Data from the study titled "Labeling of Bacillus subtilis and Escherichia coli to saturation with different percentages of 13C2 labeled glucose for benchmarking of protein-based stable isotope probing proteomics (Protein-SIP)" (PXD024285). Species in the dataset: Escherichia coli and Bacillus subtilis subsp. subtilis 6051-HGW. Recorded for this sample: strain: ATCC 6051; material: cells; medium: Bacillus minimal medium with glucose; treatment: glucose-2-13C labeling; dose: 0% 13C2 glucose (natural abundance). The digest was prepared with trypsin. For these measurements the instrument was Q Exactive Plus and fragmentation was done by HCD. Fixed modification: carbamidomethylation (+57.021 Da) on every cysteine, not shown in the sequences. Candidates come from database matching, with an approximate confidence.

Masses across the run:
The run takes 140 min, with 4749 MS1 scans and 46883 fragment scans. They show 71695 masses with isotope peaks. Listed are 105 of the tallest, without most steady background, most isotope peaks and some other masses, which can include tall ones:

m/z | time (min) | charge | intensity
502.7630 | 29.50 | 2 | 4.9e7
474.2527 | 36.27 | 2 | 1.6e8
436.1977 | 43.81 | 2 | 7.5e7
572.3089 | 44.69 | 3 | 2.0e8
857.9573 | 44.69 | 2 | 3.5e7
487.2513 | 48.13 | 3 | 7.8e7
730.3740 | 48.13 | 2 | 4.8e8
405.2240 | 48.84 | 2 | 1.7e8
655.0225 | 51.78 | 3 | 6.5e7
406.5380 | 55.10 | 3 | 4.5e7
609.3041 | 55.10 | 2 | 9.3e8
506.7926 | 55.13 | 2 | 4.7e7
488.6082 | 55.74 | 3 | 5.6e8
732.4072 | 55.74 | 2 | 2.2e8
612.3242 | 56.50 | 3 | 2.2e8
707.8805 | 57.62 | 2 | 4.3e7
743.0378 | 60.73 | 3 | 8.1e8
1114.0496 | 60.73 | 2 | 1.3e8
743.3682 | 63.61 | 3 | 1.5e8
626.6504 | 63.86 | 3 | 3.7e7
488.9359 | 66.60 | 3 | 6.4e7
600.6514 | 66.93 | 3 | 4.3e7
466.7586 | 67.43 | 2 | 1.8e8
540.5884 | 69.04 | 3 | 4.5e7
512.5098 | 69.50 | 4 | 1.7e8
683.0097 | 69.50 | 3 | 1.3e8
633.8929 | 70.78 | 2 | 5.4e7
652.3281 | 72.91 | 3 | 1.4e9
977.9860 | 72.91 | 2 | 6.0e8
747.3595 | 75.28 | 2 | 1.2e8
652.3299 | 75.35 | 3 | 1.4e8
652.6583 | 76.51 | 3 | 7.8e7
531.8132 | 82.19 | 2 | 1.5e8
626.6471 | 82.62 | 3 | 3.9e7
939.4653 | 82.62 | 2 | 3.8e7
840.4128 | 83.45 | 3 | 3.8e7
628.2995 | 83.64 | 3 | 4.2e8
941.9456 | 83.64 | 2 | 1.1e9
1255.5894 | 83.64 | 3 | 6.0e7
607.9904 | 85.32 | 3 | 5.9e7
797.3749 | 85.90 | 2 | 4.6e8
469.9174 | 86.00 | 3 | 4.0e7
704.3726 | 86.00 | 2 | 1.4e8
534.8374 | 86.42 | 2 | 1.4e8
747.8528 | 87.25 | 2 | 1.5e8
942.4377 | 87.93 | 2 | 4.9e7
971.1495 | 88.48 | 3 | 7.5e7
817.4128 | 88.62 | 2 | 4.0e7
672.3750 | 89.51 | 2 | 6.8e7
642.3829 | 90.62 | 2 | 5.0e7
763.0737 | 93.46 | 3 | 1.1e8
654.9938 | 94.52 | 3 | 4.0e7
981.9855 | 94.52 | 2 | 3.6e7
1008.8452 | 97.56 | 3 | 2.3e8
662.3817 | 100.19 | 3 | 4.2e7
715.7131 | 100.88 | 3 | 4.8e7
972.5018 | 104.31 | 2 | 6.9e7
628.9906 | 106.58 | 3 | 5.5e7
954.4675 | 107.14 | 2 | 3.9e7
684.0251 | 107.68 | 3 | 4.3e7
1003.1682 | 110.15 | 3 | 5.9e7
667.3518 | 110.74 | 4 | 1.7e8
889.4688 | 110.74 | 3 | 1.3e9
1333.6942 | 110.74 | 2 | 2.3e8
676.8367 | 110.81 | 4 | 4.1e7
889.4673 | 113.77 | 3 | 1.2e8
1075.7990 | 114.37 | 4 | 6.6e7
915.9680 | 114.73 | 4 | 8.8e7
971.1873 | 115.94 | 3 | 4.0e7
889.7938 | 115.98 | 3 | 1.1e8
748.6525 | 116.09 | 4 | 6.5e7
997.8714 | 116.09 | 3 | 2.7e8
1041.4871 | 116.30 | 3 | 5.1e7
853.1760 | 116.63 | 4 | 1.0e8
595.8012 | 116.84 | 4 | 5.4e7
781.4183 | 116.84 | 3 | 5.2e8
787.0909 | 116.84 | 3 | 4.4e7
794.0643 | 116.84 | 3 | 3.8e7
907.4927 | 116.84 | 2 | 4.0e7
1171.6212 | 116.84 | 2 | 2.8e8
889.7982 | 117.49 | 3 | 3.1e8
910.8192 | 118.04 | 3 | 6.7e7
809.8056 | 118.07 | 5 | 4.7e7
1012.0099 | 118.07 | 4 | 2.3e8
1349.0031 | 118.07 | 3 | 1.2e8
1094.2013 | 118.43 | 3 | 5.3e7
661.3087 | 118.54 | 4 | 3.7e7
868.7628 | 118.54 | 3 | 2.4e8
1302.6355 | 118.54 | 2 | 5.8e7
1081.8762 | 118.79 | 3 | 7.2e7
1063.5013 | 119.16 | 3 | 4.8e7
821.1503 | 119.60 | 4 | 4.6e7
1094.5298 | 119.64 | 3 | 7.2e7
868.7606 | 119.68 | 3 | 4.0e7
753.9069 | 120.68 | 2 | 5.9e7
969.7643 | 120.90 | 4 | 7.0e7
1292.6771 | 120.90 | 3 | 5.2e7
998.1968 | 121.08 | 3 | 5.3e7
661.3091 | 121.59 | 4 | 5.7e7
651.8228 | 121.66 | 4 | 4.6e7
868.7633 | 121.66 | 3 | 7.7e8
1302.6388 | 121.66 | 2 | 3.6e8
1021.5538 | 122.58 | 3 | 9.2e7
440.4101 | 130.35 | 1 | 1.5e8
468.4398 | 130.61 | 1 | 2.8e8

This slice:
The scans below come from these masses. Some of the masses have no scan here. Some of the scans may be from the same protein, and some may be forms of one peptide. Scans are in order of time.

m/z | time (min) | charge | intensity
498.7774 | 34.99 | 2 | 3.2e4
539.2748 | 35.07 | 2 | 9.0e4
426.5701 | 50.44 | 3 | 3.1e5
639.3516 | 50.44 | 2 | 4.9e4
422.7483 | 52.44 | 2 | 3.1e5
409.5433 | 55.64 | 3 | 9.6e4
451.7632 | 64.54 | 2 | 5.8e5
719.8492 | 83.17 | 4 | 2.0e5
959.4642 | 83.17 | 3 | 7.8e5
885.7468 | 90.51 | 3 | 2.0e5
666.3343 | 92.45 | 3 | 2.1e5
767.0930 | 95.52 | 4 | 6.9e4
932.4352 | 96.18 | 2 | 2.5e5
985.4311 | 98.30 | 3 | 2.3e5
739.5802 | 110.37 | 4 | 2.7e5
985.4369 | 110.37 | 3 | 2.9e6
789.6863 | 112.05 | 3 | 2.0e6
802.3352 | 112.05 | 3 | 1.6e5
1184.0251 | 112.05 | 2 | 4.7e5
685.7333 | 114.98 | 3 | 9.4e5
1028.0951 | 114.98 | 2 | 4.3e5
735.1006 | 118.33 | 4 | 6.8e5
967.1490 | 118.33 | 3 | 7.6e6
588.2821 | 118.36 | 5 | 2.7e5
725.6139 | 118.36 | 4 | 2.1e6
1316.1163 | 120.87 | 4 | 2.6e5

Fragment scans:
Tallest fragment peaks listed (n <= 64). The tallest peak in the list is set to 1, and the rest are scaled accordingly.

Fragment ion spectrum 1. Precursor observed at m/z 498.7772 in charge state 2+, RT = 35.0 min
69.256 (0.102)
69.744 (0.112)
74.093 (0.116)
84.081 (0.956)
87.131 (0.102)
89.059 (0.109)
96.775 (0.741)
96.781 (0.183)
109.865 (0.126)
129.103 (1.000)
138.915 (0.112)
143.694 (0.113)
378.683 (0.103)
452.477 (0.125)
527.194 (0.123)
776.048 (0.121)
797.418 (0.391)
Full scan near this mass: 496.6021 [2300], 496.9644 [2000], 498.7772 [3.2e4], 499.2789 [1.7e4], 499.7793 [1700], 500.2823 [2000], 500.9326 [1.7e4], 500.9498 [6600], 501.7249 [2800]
Proposed sequence: KATGYTSIR [tentative]
Protein: General stress protein 18 (yfkM, P80876), if the peptide is right
Annotated peaks: y7 = 797.418, immonium K-17 = 84.081

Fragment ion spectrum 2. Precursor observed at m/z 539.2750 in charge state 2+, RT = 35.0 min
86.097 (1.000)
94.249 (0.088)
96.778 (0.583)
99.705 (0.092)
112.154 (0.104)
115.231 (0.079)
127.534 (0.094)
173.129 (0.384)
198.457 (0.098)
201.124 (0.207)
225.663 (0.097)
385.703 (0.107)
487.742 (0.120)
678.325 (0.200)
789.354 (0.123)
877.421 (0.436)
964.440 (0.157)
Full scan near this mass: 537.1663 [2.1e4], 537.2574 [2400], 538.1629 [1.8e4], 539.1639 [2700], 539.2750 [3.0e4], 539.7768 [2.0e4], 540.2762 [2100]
Proposed sequence: LSAQEETATK [good]
Protein: Flagellar hook-associated protein 3 (flgL, P96501)
Annotated peaks: y6 = 678.325, y8 +AQ = 877.421, y9 +S = 964.440, b2 +LS = 201.124, y7-17 = 789.354, a2 = 173.129, immonium L/I = 86.097

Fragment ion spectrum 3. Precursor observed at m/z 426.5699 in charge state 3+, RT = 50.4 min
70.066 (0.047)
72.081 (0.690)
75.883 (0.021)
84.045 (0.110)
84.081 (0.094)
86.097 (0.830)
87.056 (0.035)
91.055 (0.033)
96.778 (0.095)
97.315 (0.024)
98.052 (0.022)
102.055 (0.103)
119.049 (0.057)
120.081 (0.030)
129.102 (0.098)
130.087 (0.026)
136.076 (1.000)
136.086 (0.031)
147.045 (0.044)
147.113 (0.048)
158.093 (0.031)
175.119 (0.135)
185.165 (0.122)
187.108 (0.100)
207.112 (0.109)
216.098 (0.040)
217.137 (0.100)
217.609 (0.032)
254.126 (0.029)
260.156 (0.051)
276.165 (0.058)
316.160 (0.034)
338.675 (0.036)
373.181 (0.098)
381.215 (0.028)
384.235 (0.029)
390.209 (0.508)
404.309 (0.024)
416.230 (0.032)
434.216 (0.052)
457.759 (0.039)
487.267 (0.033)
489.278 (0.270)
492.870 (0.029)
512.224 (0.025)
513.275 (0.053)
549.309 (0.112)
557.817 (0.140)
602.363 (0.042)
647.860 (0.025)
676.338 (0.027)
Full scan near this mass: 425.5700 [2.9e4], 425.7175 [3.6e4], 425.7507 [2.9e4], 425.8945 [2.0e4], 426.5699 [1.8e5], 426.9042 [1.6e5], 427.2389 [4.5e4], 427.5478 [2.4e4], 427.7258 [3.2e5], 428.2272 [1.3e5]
Proposed sequence: YNRLELVNTR [firm]
Protein: Flagellar hook-associated protein 3 (flgL, P96501)
Annotated peaks: y1 +R = 175.119, y2 +T = 276.165, y3 +N = 390.209, y4 +V = 489.278, y5 +L = 602.363, y9^2 = 557.817, b3 +YNR = 434.216, b3^2 = 217.609, b5 +LE = 676.338, b5^2 = 338.675, y1-17 = 158.093, y3-17 = 373.181, y9-17^2 = 549.309, NT internal = 216.098, NRL internal = 384.235, NRLE internal = 513.275, immonium V = 72.081, immonium E-18 = 84.045, immonium L/I = 86.097, immonium N = 87.056, immonium E = 102.055, immonium Y = 136.076

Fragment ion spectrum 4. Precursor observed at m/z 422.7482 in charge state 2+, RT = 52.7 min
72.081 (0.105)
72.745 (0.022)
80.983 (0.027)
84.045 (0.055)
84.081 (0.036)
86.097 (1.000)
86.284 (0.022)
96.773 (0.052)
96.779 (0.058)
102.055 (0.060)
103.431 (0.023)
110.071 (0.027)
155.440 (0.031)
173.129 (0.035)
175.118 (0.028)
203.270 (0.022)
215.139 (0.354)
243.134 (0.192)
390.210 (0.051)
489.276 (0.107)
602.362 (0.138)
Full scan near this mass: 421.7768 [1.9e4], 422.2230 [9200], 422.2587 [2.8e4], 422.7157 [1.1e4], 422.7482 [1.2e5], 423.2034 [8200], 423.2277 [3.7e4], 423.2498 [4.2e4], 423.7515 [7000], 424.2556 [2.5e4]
Against scan 3, the neutral mass is about 433.21 Da lighter. Shared peaks include scan 3's y1, y3, y4 and y5. Shifted by that mass: that scan's b5 to 243.134 (b2 here).
Proposed sequence: LELVNTR [fair]
Protein: Flagellar hook-associated protein 3 (flgL, P96501), if the peptide is right
Annotated peaks: y1 +R = 175.118, y3 +NT = 390.210, y4 +V = 489.276, y5 +L = 602.362, b2 +LE = 243.134, a2 = 215.139, immonium V = 72.081, immonium E-18 = 84.045, immonium L/I = 86.097, immonium E = 102.055

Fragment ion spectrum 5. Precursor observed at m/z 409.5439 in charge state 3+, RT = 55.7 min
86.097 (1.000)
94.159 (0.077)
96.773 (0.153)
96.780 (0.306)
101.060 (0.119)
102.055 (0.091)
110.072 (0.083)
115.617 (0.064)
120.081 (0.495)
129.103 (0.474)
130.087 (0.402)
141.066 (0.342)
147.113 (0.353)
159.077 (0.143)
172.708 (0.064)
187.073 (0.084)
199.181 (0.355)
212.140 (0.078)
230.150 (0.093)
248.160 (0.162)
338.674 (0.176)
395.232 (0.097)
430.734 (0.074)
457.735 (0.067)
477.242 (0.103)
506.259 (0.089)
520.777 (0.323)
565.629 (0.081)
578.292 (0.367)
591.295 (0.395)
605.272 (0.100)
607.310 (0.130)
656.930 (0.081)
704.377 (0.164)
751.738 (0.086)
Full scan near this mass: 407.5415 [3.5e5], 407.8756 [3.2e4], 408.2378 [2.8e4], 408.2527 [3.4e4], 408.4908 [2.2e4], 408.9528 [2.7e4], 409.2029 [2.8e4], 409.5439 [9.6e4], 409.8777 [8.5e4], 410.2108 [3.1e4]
Proposed sequence: ADDRFVQFTK [firm]
Protein: General stress protein 18 (yfkM, P80876)
Annotated peaks: y1 +K = 147.113, y2 +T = 248.160, y3 +F = 395.232, y8^2 = 520.777, y9^2 +D = 578.292, b2 +AD = 187.073, b5 +DRF = 605.272, y1-18 = 129.103, y1-17 = 130.087, y2-18 = 230.150, y4-17 = 506.259, a2 = 159.077, immonium F = 120.081

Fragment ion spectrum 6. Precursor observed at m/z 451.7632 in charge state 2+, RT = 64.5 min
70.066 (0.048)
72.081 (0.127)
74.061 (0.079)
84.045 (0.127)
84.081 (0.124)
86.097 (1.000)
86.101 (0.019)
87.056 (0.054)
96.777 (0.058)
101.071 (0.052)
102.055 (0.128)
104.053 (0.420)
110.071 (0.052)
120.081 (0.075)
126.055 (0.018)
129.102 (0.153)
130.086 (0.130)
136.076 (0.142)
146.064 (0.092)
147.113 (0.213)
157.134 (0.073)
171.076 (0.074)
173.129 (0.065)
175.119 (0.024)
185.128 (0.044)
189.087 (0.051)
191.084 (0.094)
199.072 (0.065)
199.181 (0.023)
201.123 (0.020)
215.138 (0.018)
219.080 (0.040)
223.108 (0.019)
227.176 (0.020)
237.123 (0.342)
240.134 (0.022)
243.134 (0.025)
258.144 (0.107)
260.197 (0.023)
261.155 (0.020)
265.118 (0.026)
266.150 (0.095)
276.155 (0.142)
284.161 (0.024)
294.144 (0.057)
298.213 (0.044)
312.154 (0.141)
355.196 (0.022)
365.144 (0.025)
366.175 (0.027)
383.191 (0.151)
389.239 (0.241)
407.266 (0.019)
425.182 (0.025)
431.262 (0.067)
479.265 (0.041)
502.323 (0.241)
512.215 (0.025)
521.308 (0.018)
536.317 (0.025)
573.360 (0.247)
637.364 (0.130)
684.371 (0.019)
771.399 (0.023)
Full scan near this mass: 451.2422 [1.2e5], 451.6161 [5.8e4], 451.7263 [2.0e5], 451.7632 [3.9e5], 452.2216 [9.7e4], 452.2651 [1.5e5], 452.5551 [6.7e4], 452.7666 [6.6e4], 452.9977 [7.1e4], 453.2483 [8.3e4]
Proposed sequence: ESLALLEK [firm]
Protein: General stress protein 18 (yfkM, P80876)
Annotated peaks: y1 +K = 147.113, y2 +E = 276.155, y3 +L = 389.239, y4 +L = 502.323, y5 +A = 573.360, y1-18 = 129.102, y1-17 = 130.086, y2-18 = 258.144, b2-18 = 199.072, b3-18 = 312.154, b4-18 = 383.191, a1 = 102.055, a2 = 189.087, LA-28 internal = 157.134, SL-28 internal = 173.129, LA internal = 185.128, LL-28 internal = 199.181, SL internal = 201.123, LE-28 internal = 215.138, LL internal = 227.176, LE internal = 243.134, LAL internal = 298.213, immonium E-18 = 84.045, immonium K-17 = 84.081, immonium L/I = 86.097

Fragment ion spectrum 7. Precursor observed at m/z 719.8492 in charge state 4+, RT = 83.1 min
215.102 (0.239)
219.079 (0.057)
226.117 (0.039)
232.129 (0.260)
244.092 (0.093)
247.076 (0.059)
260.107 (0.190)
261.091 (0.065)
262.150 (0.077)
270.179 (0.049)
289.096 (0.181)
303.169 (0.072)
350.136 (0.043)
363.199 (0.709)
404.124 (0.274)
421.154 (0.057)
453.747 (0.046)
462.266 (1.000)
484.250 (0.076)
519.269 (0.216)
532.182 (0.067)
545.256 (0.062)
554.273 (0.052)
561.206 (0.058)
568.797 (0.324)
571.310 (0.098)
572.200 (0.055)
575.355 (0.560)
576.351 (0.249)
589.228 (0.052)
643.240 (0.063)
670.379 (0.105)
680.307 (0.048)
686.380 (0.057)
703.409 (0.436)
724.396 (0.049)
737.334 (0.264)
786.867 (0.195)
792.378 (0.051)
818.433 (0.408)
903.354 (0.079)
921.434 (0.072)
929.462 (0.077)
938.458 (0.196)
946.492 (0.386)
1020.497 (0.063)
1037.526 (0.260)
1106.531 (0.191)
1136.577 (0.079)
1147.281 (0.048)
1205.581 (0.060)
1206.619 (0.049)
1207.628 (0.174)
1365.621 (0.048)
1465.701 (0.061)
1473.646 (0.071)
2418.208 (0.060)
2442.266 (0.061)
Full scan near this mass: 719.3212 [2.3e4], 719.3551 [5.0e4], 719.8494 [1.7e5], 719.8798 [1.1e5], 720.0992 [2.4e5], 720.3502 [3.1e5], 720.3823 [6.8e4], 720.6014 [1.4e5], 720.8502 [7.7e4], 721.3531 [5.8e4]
Proposed sequence: VDMENAGADVVDKEVVVCQDQLVTSR [firm]
Protein: General stress protein 18 (yfkM, P80876)
Annotated peaks: y2 +SR = 262.150, y3 +T = 363.199, y4 +V = 462.266, y5 +L = 575.355, y6 +Q = 703.409, y7 +D = 818.433, y8 +Q = 946.492, y9 +C = 1106.531, y10 +V = 1205.581, b2 +VD = 215.102, b5 +MEN = 589.228, b9 = 903.354, b14 = 1473.646, b14^2 = 737.334, b15^2 +V = 786.867, y6-17 = 686.380, y8-17 = 929.462, y9-17^2 = 545.256, b5-17 = 572.200, b6-17 = 643.240, DM-28 internal = 219.079, EN internal = 244.092, DM internal = 247.076, VC internal = 260.107, ME internal = 261.091, CQ internal = 289.096, CQD internal = 404.124, CQDQ internal = 532.182

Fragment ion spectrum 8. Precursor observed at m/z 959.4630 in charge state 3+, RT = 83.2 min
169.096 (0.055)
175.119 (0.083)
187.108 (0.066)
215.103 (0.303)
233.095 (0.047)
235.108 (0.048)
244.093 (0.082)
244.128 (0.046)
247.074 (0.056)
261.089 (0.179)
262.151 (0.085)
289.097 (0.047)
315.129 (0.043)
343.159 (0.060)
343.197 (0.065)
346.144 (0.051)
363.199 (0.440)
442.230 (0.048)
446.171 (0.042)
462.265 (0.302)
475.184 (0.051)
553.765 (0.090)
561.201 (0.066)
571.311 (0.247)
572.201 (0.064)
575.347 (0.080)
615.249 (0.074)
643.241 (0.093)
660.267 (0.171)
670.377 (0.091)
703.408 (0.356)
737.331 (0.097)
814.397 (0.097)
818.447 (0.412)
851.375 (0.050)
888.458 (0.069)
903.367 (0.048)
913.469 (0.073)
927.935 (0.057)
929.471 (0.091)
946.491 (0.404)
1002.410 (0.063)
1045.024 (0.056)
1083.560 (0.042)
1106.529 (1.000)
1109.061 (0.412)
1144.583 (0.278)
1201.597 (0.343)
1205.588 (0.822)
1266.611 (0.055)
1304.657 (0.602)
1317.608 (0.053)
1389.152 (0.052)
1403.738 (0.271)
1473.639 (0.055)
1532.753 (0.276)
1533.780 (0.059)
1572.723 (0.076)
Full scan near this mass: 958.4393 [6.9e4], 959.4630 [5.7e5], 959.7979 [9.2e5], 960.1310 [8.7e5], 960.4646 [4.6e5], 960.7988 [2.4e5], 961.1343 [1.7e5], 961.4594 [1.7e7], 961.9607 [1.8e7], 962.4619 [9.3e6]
The same neutral mass as scan 7, at another charge and at about the same time. Shared peaks include that scan's y3, y4, y5, y6, y7, y8, y9 and y10.
Proposed sequence: VDMENAGADVVDKEVVVCQDQLVTSR [firm]
Protein: General stress protein 18 (yfkM, P80876)
Annotated peaks: y1 +R = 175.119, y2 +S = 262.151, y3 +T = 363.199, y4 +V = 462.265, y5 +L = 575.347, y6 +Q = 703.408, y7 +D = 818.447, y8 +Q = 946.491, y9 +C = 1106.529, y9^2 = 553.765, y10 +V = 1205.588, y11 +V = 1304.657, y12 +V = 1403.738, y13 +E = 1532.753, y15^2 +DK = 888.458, y18^2 +DVV = 1045.024, y20^2 +GA = 1109.061, y21^2 +A = 1144.583, y22^2 +N = 1201.597, y25^2 +DME = 1389.152, b2 +VD = 215.103, b3 +M = 346.144, b4 +E = 475.184, b6 +NA = 660.267, b9 +GAD = 903.367, b10 +V = 1002.410, b14 = 1473.639, b14^2 = 737.331, b15 +V = 1572.723, y6-18^2 = 343.197, y8-17 = 929.471, b5-17 = 572.201, b6-17 = 643.241, a2 = 187.108, ME-28 internal = 233.095, EN internal = 244.093, DK internal = 244.128, DM internal = 247.074, ME internal = 261.089, CQ internal = 289.097, ENA internal = 315.129, GADV internal = 343.159, MENA internal = 446.171

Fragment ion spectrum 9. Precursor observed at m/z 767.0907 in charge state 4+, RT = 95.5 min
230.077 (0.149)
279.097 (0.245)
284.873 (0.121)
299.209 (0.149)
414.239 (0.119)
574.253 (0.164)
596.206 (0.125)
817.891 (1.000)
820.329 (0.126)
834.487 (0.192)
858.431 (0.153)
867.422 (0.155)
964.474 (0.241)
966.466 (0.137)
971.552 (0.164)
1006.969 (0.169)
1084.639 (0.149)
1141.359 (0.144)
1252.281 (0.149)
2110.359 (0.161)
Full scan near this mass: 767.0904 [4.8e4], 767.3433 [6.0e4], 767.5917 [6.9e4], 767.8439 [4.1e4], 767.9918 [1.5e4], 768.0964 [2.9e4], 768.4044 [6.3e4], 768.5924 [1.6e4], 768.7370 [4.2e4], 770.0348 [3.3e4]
Proposed sequence: AEIEMMDAYDYVVENDNVETACDKIK [tentative]
Protein: Guanylate kinase (gmk, O34328), if the peptide is right
Annotated peaks: y8 = 964.474, y14^2 = 817.891, y15^2 +V = 867.422, b5 = 574.253, b7 +MD = 820.329, y15-18^2 = 858.431, ND internal = 230.077, YD internal = 279.097

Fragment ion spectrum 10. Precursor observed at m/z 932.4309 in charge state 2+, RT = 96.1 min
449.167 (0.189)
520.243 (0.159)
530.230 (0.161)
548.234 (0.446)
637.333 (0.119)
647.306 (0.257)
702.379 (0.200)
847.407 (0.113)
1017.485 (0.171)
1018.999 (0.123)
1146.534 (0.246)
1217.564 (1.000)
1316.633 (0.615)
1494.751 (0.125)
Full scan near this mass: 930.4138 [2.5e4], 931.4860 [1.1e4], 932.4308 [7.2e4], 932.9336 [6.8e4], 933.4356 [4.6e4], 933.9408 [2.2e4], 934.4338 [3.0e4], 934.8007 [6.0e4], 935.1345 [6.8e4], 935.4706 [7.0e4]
Proposed sequence: MSQLVYFSSSSENTQR [tentative]
Protein: Protein NrdI (nrdI, P0A774, Escherichia coli), if the peptide is right
Annotated peaks: y5 = 647.306, b11 = 1217.564

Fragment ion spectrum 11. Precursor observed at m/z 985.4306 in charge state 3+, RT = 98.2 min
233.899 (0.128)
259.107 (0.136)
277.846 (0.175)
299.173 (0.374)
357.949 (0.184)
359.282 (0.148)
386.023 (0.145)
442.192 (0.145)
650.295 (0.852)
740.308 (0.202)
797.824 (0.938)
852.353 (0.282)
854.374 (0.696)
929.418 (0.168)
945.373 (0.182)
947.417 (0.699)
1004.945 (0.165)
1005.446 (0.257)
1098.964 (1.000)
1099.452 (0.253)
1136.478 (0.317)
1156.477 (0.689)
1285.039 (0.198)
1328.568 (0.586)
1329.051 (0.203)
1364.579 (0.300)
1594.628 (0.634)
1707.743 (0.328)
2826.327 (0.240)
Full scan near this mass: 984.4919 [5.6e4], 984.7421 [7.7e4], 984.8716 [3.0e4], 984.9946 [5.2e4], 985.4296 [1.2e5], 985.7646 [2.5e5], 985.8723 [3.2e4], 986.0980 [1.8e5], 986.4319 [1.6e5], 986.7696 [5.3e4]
Proposed sequence: ALNSGSLDGMDSVLDDIDHFSDGMSAER [good]
Protein: Flagellar hook-associated protein 3 (flgL, P96501) (or a close relative)
Annotated peaks: y6 = 650.295, y8 +SD = 852.353, y10 +HF = 1136.478, y12 +ID = 1364.579, y13^2 +D = 740.308, y14 +D = 1594.628, y14^2 = 797.824, y15 +L = 1707.743, y15^2 = 854.374, y17^2 +SV = 947.417, y18^2 +D = 1004.945, y20^2 +GM = 1098.964, y21^2 +D = 1156.477, y24^2 +GSL = 1285.039, y25^2 +S = 1328.568, b3 +ALN = 299.173, b10-17 = 929.418, y18^2 13C = 1005.446

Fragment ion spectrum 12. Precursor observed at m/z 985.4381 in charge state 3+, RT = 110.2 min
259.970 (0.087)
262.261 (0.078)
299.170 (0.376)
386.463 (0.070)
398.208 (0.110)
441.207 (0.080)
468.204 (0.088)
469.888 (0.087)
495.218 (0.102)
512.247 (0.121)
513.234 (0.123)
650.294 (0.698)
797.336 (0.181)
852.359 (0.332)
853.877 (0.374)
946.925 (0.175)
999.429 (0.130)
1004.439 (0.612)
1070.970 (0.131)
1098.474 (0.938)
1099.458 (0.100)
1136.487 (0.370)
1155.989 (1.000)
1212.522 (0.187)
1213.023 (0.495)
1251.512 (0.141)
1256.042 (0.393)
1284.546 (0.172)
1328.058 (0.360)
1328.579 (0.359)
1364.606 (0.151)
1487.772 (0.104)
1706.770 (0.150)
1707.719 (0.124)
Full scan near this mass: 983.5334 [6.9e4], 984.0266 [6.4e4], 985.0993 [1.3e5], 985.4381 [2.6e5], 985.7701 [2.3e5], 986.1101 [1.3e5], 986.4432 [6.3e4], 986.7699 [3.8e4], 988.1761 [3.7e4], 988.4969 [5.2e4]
Proposed sequence: ALNSGSLDGMDSVLNDIDHFSDGMSAER via the M+1 peak [firm]
Protein: Flagellar hook-associated protein 3 (flgL, P96501)
Annotated peaks: y6 = 650.294, y8 +SD = 852.359, y9 +F = 999.429, y10 +H = 1136.487, y11 +D = 1251.512, y12 +I = 1364.606, y14^2 +ND = 797.336, y15 +L = 1706.770, y15^2 = 853.877, y17^2 +SV = 946.925, y18^2 +D = 1004.439, y20^2 +GM = 1098.474, y21^2 +D = 1155.989, y22^2 +L = 1212.522, y23^2 +S = 1256.042, y24^2 +G = 1284.546, y25^2 +S = 1328.058, b3 +ALN = 299.170, b6-18 = 512.247, b6-17 = 513.234, y22^2 13C = 1213.023

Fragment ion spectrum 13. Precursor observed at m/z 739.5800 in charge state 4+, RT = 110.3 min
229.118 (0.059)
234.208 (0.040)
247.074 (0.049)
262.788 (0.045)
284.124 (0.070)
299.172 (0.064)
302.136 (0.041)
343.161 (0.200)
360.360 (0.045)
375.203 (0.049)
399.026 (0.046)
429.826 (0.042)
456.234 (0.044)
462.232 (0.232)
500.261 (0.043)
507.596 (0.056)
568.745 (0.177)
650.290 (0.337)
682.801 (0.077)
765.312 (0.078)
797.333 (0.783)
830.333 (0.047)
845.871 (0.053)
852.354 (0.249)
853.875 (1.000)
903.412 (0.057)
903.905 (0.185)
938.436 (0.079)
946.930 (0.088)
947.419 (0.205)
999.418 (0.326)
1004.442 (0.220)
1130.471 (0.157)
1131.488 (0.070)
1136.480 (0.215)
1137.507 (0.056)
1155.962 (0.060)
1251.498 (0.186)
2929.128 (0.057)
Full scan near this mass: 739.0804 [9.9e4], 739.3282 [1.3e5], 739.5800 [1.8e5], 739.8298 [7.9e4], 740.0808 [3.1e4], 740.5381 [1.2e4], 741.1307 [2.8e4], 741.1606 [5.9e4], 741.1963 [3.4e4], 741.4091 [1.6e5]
Proposed sequence: ALNSGSLDGMDSVLNDIDHFSDGMSAER via the M+2 peak [firm]
Protein: Flagellar hook-associated protein 3 (flgL, P96501)
Annotated peaks: y3 +AER = 375.203, y4 +S = 462.232, y6 +GM = 650.290, y8 +SD = 852.354, y9 +F = 999.418, y10 +H = 1136.480, y10^2 = 568.745, y11 +D = 1251.498, y12^2 +I = 682.801, y14^2 +ND = 797.333, y15^2 +L = 853.875, y16^2 +V = 903.412, y17^2 +S = 946.930, y18^2 +D = 1004.442, b3 +ALN = 299.172, b12-18 = 1130.471, LD internal = 229.118, MD internal = 247.074, DSV-18 internal = 284.124, DSV internal = 302.136, LND internal = 343.161

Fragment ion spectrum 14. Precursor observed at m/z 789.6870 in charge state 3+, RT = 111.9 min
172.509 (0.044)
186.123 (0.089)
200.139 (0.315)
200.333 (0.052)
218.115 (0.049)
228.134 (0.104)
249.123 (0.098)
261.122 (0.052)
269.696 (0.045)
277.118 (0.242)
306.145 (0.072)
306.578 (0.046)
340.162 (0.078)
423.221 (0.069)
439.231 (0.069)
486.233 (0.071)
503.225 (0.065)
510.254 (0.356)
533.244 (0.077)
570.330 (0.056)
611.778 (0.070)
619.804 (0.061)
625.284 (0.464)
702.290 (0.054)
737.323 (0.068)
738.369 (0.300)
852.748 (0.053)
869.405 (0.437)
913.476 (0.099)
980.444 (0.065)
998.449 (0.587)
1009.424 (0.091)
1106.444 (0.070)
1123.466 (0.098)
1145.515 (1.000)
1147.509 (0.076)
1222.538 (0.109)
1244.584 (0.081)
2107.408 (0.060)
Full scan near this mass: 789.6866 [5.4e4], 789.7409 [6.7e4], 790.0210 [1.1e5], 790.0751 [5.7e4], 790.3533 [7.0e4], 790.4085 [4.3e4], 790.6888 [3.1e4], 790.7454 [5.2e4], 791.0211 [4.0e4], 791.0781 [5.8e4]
Proposed sequence: SAFGGTSESGQNVFEMLDSFEK [firm]
Protein: Flagellar hook-associated protein 3 (flgL, P96501)
Annotated peaks: y3 +FEK = 423.221, y4 +S = 510.254, y5 +D = 625.284, y6 +L = 738.369, y7 +M = 869.405, y8 +E = 998.449, y9 +F = 1145.515, y10 +V = 1244.584, b3 +SAF = 306.145, b11 = 1009.424, b12 +N = 1123.466, b13 +V = 1222.538, y8-18 = 980.444, b6-18 = 503.225, b12-17 = 1106.444, FE-28 internal = 249.123, FE internal = 277.118

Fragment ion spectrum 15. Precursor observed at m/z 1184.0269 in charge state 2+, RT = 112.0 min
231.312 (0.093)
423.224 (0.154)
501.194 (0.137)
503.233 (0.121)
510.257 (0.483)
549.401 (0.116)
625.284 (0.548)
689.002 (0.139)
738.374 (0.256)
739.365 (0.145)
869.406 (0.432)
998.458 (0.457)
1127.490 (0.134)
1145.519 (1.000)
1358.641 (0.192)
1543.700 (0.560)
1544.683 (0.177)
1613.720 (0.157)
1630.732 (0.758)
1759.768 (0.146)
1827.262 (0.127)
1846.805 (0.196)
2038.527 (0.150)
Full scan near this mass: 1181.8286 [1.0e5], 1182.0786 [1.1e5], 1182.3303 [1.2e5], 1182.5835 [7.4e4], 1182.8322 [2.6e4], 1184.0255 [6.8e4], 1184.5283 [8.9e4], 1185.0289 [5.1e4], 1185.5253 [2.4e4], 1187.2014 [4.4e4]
Same neutral mass as scan 14, in a different charge state and at about the same time. Shared peaks include that scan's y3, y4, y5, y6, y7, y8 and y9.
Proposed sequence: SAFGGTSESGQNVFEMLDSFEK [firm]
Protein: Flagellar hook-associated protein 3 (flgL, P96501)
Annotated peaks: y3 +FEK = 423.224, y4 +S = 510.257, y5 +D = 625.284, y6 +L = 738.374, y7 +M = 869.406, y8 +E = 998.458, y9 +F = 1145.519, y11 +NV = 1358.641, y13 +GQ = 1543.700, y14 +S = 1630.732, y15 +E = 1759.768, y16 +S = 1846.805, y9-18 = 1127.490, y14-17 = 1613.720, b6-18 = 503.233

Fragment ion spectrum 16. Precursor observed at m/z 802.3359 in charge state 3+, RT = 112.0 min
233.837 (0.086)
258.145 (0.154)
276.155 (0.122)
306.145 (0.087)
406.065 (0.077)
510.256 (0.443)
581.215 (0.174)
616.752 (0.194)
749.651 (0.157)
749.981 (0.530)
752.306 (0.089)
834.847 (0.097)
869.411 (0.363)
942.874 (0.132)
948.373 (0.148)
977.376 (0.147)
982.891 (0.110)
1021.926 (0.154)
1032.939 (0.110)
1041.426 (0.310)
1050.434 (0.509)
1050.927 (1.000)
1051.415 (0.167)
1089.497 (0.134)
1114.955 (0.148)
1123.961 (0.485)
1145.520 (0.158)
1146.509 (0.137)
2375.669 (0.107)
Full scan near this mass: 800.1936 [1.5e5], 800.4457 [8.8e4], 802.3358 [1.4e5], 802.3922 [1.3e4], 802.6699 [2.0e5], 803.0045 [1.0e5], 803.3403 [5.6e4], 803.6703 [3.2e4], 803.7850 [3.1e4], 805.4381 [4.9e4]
Proposed sequence: SAFGGTSESGQNVFEMLDSFEK + a calcium ion in place of two protons (+37.947 Da) (site open) [tentative]
Protein: Flagellar hook-associated protein 3 (flgL, P96501), if the peptide is right
Annotated peaks: y2 +EK = 276.155, y4 +SF = 510.256, y7 +MLD = 869.411, y9 +FE = 1145.520, y16^2 = 942.874, y18^2 +GT = 1021.926, y19^2 +G = 1050.434, y20^2 +F = 1123.961, y20^3 = 749.651, b3 +SAF = 306.145, y2-18 = 258.145, y19-18^2 = 1041.426, y20-18^2 = 1114.955, y19^2 13C = 1050.927

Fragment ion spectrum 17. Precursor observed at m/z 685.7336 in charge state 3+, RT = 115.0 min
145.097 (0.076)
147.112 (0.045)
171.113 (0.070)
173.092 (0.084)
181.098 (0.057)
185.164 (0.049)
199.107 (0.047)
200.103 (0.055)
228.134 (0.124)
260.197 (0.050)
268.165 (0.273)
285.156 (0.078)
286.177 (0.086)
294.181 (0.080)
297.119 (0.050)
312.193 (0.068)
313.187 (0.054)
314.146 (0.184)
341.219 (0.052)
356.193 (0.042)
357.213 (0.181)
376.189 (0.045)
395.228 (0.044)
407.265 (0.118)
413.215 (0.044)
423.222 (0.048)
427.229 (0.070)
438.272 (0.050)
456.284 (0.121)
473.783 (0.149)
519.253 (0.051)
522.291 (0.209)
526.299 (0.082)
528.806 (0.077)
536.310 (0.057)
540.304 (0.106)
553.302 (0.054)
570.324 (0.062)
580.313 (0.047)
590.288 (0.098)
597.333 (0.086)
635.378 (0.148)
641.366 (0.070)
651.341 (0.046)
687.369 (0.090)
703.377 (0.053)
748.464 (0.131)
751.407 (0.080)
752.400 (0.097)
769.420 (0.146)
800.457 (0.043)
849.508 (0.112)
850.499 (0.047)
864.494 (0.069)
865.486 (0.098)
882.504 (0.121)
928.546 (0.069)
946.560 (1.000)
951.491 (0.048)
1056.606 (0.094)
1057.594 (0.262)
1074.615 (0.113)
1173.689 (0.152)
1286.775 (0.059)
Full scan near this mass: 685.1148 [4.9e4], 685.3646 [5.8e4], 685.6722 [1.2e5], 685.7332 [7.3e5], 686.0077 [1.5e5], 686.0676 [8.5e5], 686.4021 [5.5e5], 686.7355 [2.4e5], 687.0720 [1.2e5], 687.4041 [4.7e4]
Proposed sequence: ATLAVNAQIVQPTLIDFLK [firm]
Protein: Flagellar hook-associated protein 3 (flgL, P96501)
Annotated peaks: y1 +K = 147.112, y2 +L = 260.197, y3 +F = 407.265, y4 +D = 522.291, y5 +I = 635.378, y6 +L = 748.464, y7 +T = 849.508, y8 +P = 946.560, y8^2 = 473.783, y9 +Q = 1074.615, y10 +V = 1173.689, y11 +I = 1286.775, y14^2 +NAQ = 800.457, b2 +AT = 173.092, b3 +L = 286.177, b4 +A = 357.213, b5 +V = 456.284, b6 +N = 570.324, b7 +A = 641.366, b8 +Q = 769.420, b9 +I = 882.504, y8-18 = 928.546, y9-18 = 1056.606, y9-17 = 1057.594, y9-18^2 = 528.806, b3-18 = 268.165, b5-18 = 438.272, b6-17 = 553.302, b8-18 = 751.407, b8-17 = 752.400, b9-18 = 864.494, b9-17 = 865.486, a2 = 145.097, AV internal = 171.113, PT-18 internal = 181.098, PT internal = 199.107, AQ internal = 200.103, VQ internal = 228.134, AVN internal = 285.156, PTL-18 internal = 294.181, PTL internal = 312.193, AQI internal = 313.187, NAQ internal = 314.146, QIV internal = 341.219, AVNA internal = 356.193, IDF internal = 376.189, VNAQ internal = 413.215, NAQI internal = 427.229, PTLID internal = 540.304, PTLIDF internal = 687.369
Likely interfering peptide: FGEPSDVSSVVTFLASEGAR [z=3] - y5 = 519.253, y6 = 590.288, y7 = 703.377, y9 = 951.491

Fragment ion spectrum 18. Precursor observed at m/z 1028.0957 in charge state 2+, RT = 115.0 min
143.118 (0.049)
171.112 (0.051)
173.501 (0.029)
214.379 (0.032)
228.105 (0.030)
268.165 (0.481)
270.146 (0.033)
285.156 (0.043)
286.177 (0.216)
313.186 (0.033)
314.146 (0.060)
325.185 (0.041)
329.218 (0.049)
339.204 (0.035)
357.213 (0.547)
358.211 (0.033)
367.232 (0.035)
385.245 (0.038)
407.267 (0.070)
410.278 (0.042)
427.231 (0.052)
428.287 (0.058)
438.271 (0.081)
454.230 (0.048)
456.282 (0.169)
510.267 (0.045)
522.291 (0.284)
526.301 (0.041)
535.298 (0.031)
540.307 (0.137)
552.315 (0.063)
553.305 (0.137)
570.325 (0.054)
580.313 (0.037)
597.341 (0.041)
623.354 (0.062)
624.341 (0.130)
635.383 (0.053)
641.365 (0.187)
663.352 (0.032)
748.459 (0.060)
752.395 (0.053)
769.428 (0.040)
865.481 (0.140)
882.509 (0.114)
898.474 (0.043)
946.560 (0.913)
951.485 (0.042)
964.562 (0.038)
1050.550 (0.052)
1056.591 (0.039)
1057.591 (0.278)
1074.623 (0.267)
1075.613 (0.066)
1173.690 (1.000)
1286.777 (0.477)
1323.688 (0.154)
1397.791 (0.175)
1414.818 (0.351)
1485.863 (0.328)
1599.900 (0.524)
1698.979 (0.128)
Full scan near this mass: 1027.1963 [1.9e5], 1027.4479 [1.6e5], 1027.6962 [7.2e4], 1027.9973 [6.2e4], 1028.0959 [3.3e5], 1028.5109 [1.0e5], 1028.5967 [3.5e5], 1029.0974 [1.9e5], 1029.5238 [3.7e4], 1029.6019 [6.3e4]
Same neutral mass as scan 17, in a different charge state and at about the same time. The peaks in common include scan 17's y3, y4, y5, y6, y8, y9, y10 and y11.
Proposed sequence: ATLAVNAQIVQPTLIDFLK [firm]
Protein: Flagellar hook-associated protein 3 (flgL, P96501)
Annotated peaks: y3 +FLK = 407.267, y4 +D = 522.291, y5 +I = 635.383, y6 +L = 748.459, y8 +PT = 946.560, y9 +Q = 1074.623, y10 +V = 1173.690, y11 +I = 1286.777, y12 +Q = 1414.818, y13 +A = 1485.863, y14 +N = 1599.900, y15 +V = 1698.979, b3 +ATL = 286.177, b4 +A = 357.213, b5 +V = 456.282, b6 +N = 570.325, b7 +A = 641.365, b8 +Q = 769.428, b9 +I = 882.509, y9-18 = 1056.591, y9-17 = 1057.591, y12-17 = 1397.791, b3-18 = 268.165, b4-18 = 339.204, b5-18 = 438.271, b6-18 = 552.315, b6-17 = 553.305, b7-18 = 623.354, b7-17 = 624.341, b8-17 = 752.395, b9-17 = 865.481, b10-17 = 964.562, a4 = 329.218, a5 = 428.287, AV-28 internal = 143.118, AV internal = 171.112, AVN internal = 285.156, AQI internal = 313.186, NAQ internal = 314.146, VQP internal = 325.185, TLAV internal = 385.245, NAQI internal = 427.231, PTLID internal = 540.307

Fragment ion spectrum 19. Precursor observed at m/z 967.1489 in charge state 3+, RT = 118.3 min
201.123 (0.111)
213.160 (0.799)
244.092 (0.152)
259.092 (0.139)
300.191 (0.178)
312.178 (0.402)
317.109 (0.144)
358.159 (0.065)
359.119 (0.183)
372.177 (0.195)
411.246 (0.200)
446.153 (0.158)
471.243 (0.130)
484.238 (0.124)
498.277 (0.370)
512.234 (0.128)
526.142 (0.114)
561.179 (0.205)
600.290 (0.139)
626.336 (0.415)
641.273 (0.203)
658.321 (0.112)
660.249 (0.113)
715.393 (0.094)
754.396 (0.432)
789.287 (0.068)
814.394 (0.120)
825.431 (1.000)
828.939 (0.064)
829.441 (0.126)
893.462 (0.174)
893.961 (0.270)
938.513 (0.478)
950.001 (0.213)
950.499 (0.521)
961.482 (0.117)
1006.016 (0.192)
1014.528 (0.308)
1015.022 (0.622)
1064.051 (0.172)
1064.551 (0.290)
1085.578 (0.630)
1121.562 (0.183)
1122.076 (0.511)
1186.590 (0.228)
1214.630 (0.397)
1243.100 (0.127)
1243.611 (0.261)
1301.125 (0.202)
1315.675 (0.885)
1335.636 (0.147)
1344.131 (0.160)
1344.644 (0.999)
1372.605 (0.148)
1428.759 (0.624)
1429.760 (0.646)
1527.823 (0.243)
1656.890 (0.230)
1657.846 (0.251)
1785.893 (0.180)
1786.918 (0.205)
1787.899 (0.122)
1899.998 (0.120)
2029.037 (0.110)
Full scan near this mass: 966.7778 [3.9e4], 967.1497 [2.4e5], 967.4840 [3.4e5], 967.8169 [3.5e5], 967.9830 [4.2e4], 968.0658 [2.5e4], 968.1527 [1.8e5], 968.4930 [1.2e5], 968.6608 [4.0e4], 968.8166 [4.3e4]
Proposed sequence: VLSDNEDVELEEVITEFIAQQSVHR [firm]
Protein: Flagellar hook-associated protein 3 (flgL, P96501)
Annotated peaks: y2 +HR = 312.178, y3 +V = 411.246, y4 +S = 498.277, y5 +Q = 626.336, y6 +Q = 754.396, y7 +A = 825.431, y8 +I = 938.513, y9 +F = 1085.578, y10 +E = 1214.630, y11 +T = 1315.675, y12 +I = 1428.759, y13 +V = 1527.823, y14 +E = 1656.890, y14^2 = 828.939, y15 +E = 1785.893, y15^2 = 893.462, y16^2 +L = 950.001, y17^2 +E = 1014.528, y18^2 +V = 1064.051, y19^2 +D = 1121.562, y21^2 +NE = 1243.100, y23^2 +SD = 1344.131, b2 +VL = 213.160, b3 +S = 300.191, b12 = 1372.605, y17-17^2 = 1006.016, y23-17^2 = 1335.636, b5-17 = 512.234, b6-17 = 641.273, p-17^3 = 961.482, LS internal = 201.123, NE internal = 244.092, EE internal = 259.092, SDN internal = 317.109, EEV internal = 358.159, DNE internal = 359.119, ELE internal = 372.177, SDNE internal = 446.153, VELE internal = 471.243, y14^2 13C = 829.441, y15^2 13C = 893.961, y17^2 13C = 1015.022, y18^2 13C = 1064.551, y21^2 13C = 1243.611, y12 13C = 1429.760

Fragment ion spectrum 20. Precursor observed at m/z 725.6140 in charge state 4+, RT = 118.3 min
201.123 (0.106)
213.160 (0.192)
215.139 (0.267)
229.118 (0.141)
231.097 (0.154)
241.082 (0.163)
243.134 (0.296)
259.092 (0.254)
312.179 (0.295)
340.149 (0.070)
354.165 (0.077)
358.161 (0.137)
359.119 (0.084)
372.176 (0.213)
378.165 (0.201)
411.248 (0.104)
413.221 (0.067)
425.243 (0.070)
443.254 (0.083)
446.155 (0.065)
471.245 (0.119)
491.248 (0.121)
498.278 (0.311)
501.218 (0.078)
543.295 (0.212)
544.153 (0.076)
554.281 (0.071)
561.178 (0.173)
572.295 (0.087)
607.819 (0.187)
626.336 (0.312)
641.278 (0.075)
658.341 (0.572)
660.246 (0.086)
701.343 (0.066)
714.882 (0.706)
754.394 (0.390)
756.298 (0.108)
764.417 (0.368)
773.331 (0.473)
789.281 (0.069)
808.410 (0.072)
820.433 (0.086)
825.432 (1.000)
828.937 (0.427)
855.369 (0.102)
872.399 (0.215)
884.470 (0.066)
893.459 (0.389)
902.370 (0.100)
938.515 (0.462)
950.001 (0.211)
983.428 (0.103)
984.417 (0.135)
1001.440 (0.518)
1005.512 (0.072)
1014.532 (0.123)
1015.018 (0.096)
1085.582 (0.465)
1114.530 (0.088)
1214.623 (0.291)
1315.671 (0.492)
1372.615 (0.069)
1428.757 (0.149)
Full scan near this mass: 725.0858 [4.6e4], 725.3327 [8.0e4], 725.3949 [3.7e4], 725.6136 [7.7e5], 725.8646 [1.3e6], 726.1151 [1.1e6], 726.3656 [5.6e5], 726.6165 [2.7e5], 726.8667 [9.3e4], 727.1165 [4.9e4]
The same neutral mass as scan 19, in a different charge state and at about the same time. Shared peaks include scan 19's y9, y10, y11, y12, y14^2, y15^2, y16^2 and y17^2.
Proposed sequence: VLSDNEDVELEEVITEFIAQQSVHR [firm]
Protein: Flagellar hook-associated protein 3 (flgL, P96501)
Annotated peaks: y2 +HR = 312.179, y3 +V = 411.248, y4 +S = 498.278, y5 +Q = 626.336, y6 +Q = 754.394, y7 +A = 825.432, y7^2 = 413.221, y8 +I = 938.515, y9 +F = 1085.582, y9^2 = 543.295, y10 +E = 1214.623, y10^2 = 607.819, y11 +T = 1315.671, y11^2 = 658.341, y12 +I = 1428.757, y12^2 = 714.882, y13^2 +V = 764.417, y14^2 +E = 828.937, y15^2 +E = 893.459, y16^2 +L = 950.001, y17^2 +E = 1014.532, b2 +VL = 213.160, b7 = 773.331, b8 +V = 872.399, b9 +E = 1001.440, b10 +L = 1114.530, b12 +EE = 1372.615, y7-17 = 808.410, y17-18^2 = 1005.512, b6-17 = 641.278, b7-17 = 756.298, b8-17 = 855.369, b9-18 = 983.428, b9-17 = 984.417, LS internal = 201.123, IT internal = 215.139, VE internal = 229.118, TE internal = 231.097, EE-18 internal = 241.082, EL internal = 243.134, EE internal = 259.092, EEV-18 internal = 340.149, ELE-18 internal = 354.165, EEV internal = 358.161, DNE internal = 359.119, ELE internal = 372.176, TEF internal = 378.165, SDNE internal = 446.155, VELE internal = 471.245, ITEF internal = 491.248, ELEE internal = 501.218

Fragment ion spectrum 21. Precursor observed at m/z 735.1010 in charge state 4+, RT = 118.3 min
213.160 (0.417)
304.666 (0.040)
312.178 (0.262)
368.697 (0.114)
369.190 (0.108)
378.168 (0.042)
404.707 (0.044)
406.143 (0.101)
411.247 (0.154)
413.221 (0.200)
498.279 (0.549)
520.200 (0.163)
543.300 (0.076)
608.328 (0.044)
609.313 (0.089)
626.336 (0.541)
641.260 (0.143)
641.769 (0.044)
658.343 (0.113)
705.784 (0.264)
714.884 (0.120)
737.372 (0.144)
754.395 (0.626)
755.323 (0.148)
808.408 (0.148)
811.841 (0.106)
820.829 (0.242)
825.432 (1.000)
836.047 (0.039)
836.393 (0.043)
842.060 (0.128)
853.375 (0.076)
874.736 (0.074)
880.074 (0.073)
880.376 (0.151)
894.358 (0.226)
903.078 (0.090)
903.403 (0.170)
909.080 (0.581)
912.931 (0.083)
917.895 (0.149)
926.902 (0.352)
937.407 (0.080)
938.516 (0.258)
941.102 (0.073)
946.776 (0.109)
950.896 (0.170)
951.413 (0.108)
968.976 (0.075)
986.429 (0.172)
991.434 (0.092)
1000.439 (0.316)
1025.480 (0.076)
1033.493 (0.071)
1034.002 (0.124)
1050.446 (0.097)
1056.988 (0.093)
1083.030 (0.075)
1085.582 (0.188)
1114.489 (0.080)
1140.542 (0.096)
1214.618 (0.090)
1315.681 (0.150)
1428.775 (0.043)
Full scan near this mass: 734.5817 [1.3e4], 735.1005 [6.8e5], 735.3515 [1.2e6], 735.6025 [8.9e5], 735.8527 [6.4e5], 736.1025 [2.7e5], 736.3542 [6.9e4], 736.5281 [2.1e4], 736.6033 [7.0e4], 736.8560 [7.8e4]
Against scan 20, the neutral mass is about 37.95 Da heavier. The peaks in common include that scan's y7^2, y8, y9, y9^2, y10, y11, y11^2 and y12^2. Shifted by that mass, divided by the ion's charge: scan 20's y16^2 to 968.976, y17^2 to 1033.493.
Proposed sequence: VLSDNEDVELEEVITEFIAQQSVHR, carrying a calcium ion in place of two protons (+37.947 Da) at an undetermined site [good]
Protein: Flagellar hook-associated protein 3 (flgL, P96501)
Annotated peaks: y2 +HR = 312.178, y3 +V = 411.247, y4 +S = 498.279, y5 +Q = 626.336, y6 +Q = 754.395, y7 +A = 825.432, y7^2 = 413.221, y8 +I = 938.516, y9 +F = 1085.582, y9^2 = 543.300, y10 +E = 1214.618, y11 +T = 1315.681, y11^2 = 658.343, y12^2 +I = 714.884, y16^2 = 968.976, y17^2 +E = 1033.493, y18^2 +V = 1083.030, y19^2 +D = 1140.542, y22^3 +DNE = 880.074, y23^3 +S = 909.080, y24^3 +L = 946.776, b2 +VL = 213.160, y5-18 = 608.328, y5-17 = 609.313, y5-18^2 = 304.666, y6-17 = 737.372, y6-18^2 = 368.697, y6-17^2 = 369.190, y7-17 = 808.408, y7-17^2 = 404.707, b7-18 = 755.323, TEF internal = 378.168, y17^2 13C = 1034.002

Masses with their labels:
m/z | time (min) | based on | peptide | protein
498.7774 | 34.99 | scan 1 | KATGYTSIR (uncertain) | yfkM, if the peptide is right
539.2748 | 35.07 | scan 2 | LSAQEETATK | flgL
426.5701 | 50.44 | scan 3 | YNRLELVNTR | flgL
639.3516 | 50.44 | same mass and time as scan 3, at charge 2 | YNRLELVNTR | flgL
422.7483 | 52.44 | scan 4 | LELVNTR (uncertain) | flgL, if the peptide is right
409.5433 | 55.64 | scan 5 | ADDRFVQFTK | yfkM
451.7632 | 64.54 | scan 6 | ESLALLEK | yfkM
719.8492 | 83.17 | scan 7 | VDMENAGADVVDKEVVVCQDQLVTSR | yfkM
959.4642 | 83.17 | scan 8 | VDMENAGADVVDKEVVVCQDQLVTSR | yfkM
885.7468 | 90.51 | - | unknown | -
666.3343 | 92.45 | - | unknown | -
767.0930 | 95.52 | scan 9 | AEIEMMDAYDYVVENDNVETACDKIK (uncertain) | gmk, if the peptide is right
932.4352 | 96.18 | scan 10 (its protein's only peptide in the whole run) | MSQLVYFSSSSENTQR (uncertain) | nrdI, if the peptide is right (rests on one peptide)
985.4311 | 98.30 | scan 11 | ALNSGSLDGMDSVLDDIDHFSDGMSAER | flgL (or a close relative)
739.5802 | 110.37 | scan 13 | ALNSGSLDGMDSVLNDIDHFSDGMSAER via the M+2 peak | flgL
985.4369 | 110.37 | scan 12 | ALNSGSLDGMDSVLNDIDHFSDGMSAER via the M+1 peak | flgL
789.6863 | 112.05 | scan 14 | SAFGGTSESGQNVFEMLDSFEK | flgL
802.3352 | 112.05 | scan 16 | SAFGGTSESGQNVFEMLDSFEK and a calcium ion in place of two protons (+37.947 Da), position not fixed by the fragments (only a guess) | flgL, if the peptide is right
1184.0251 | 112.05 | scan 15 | SAFGGTSESGQNVFEMLDSFEK | flgL
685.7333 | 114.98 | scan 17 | ATLAVNAQIVQPTLIDFLK | flgL
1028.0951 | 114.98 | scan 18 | ATLAVNAQIVQPTLIDFLK | flgL
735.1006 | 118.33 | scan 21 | VLSDNEDVELEEVITEFIAQQSVHR, carrying a calcium ion in place of two protons (+37.947 Da) at an undetermined site | flgL
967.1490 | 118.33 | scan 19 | VLSDNEDVELEEVITEFIAQQSVHR | flgL
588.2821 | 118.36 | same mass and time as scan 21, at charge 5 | VLSDNEDVELEEVITEFIAQQSVHR, carrying a calcium ion in place of two protons (+37.947 Da) at an undetermined site | flgL
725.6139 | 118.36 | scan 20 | VLSDNEDVELEEVITEFIAQQSVHR | flgL
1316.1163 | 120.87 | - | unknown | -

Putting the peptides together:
- Scans 2, 3, 11, 12, 13, 14, 15, 17, 18, 19, 20 and 21: 7 peptides of Flagellar hook-associated protein 3 (flgL, P96501). These scans cover residues 179-228 and 235-298 of its 298 residues. 1 of the peptides could also come from a close relative. Scans 4 and 16 may belong here too.
- Scans 5, 6, 7 and 8: 3 peptides of General stress protein 18 (yfkM, P80876). These scans cover residues 82-91, 129-154 and 165-172 of its 172 residues. Scan 1 may belong here too.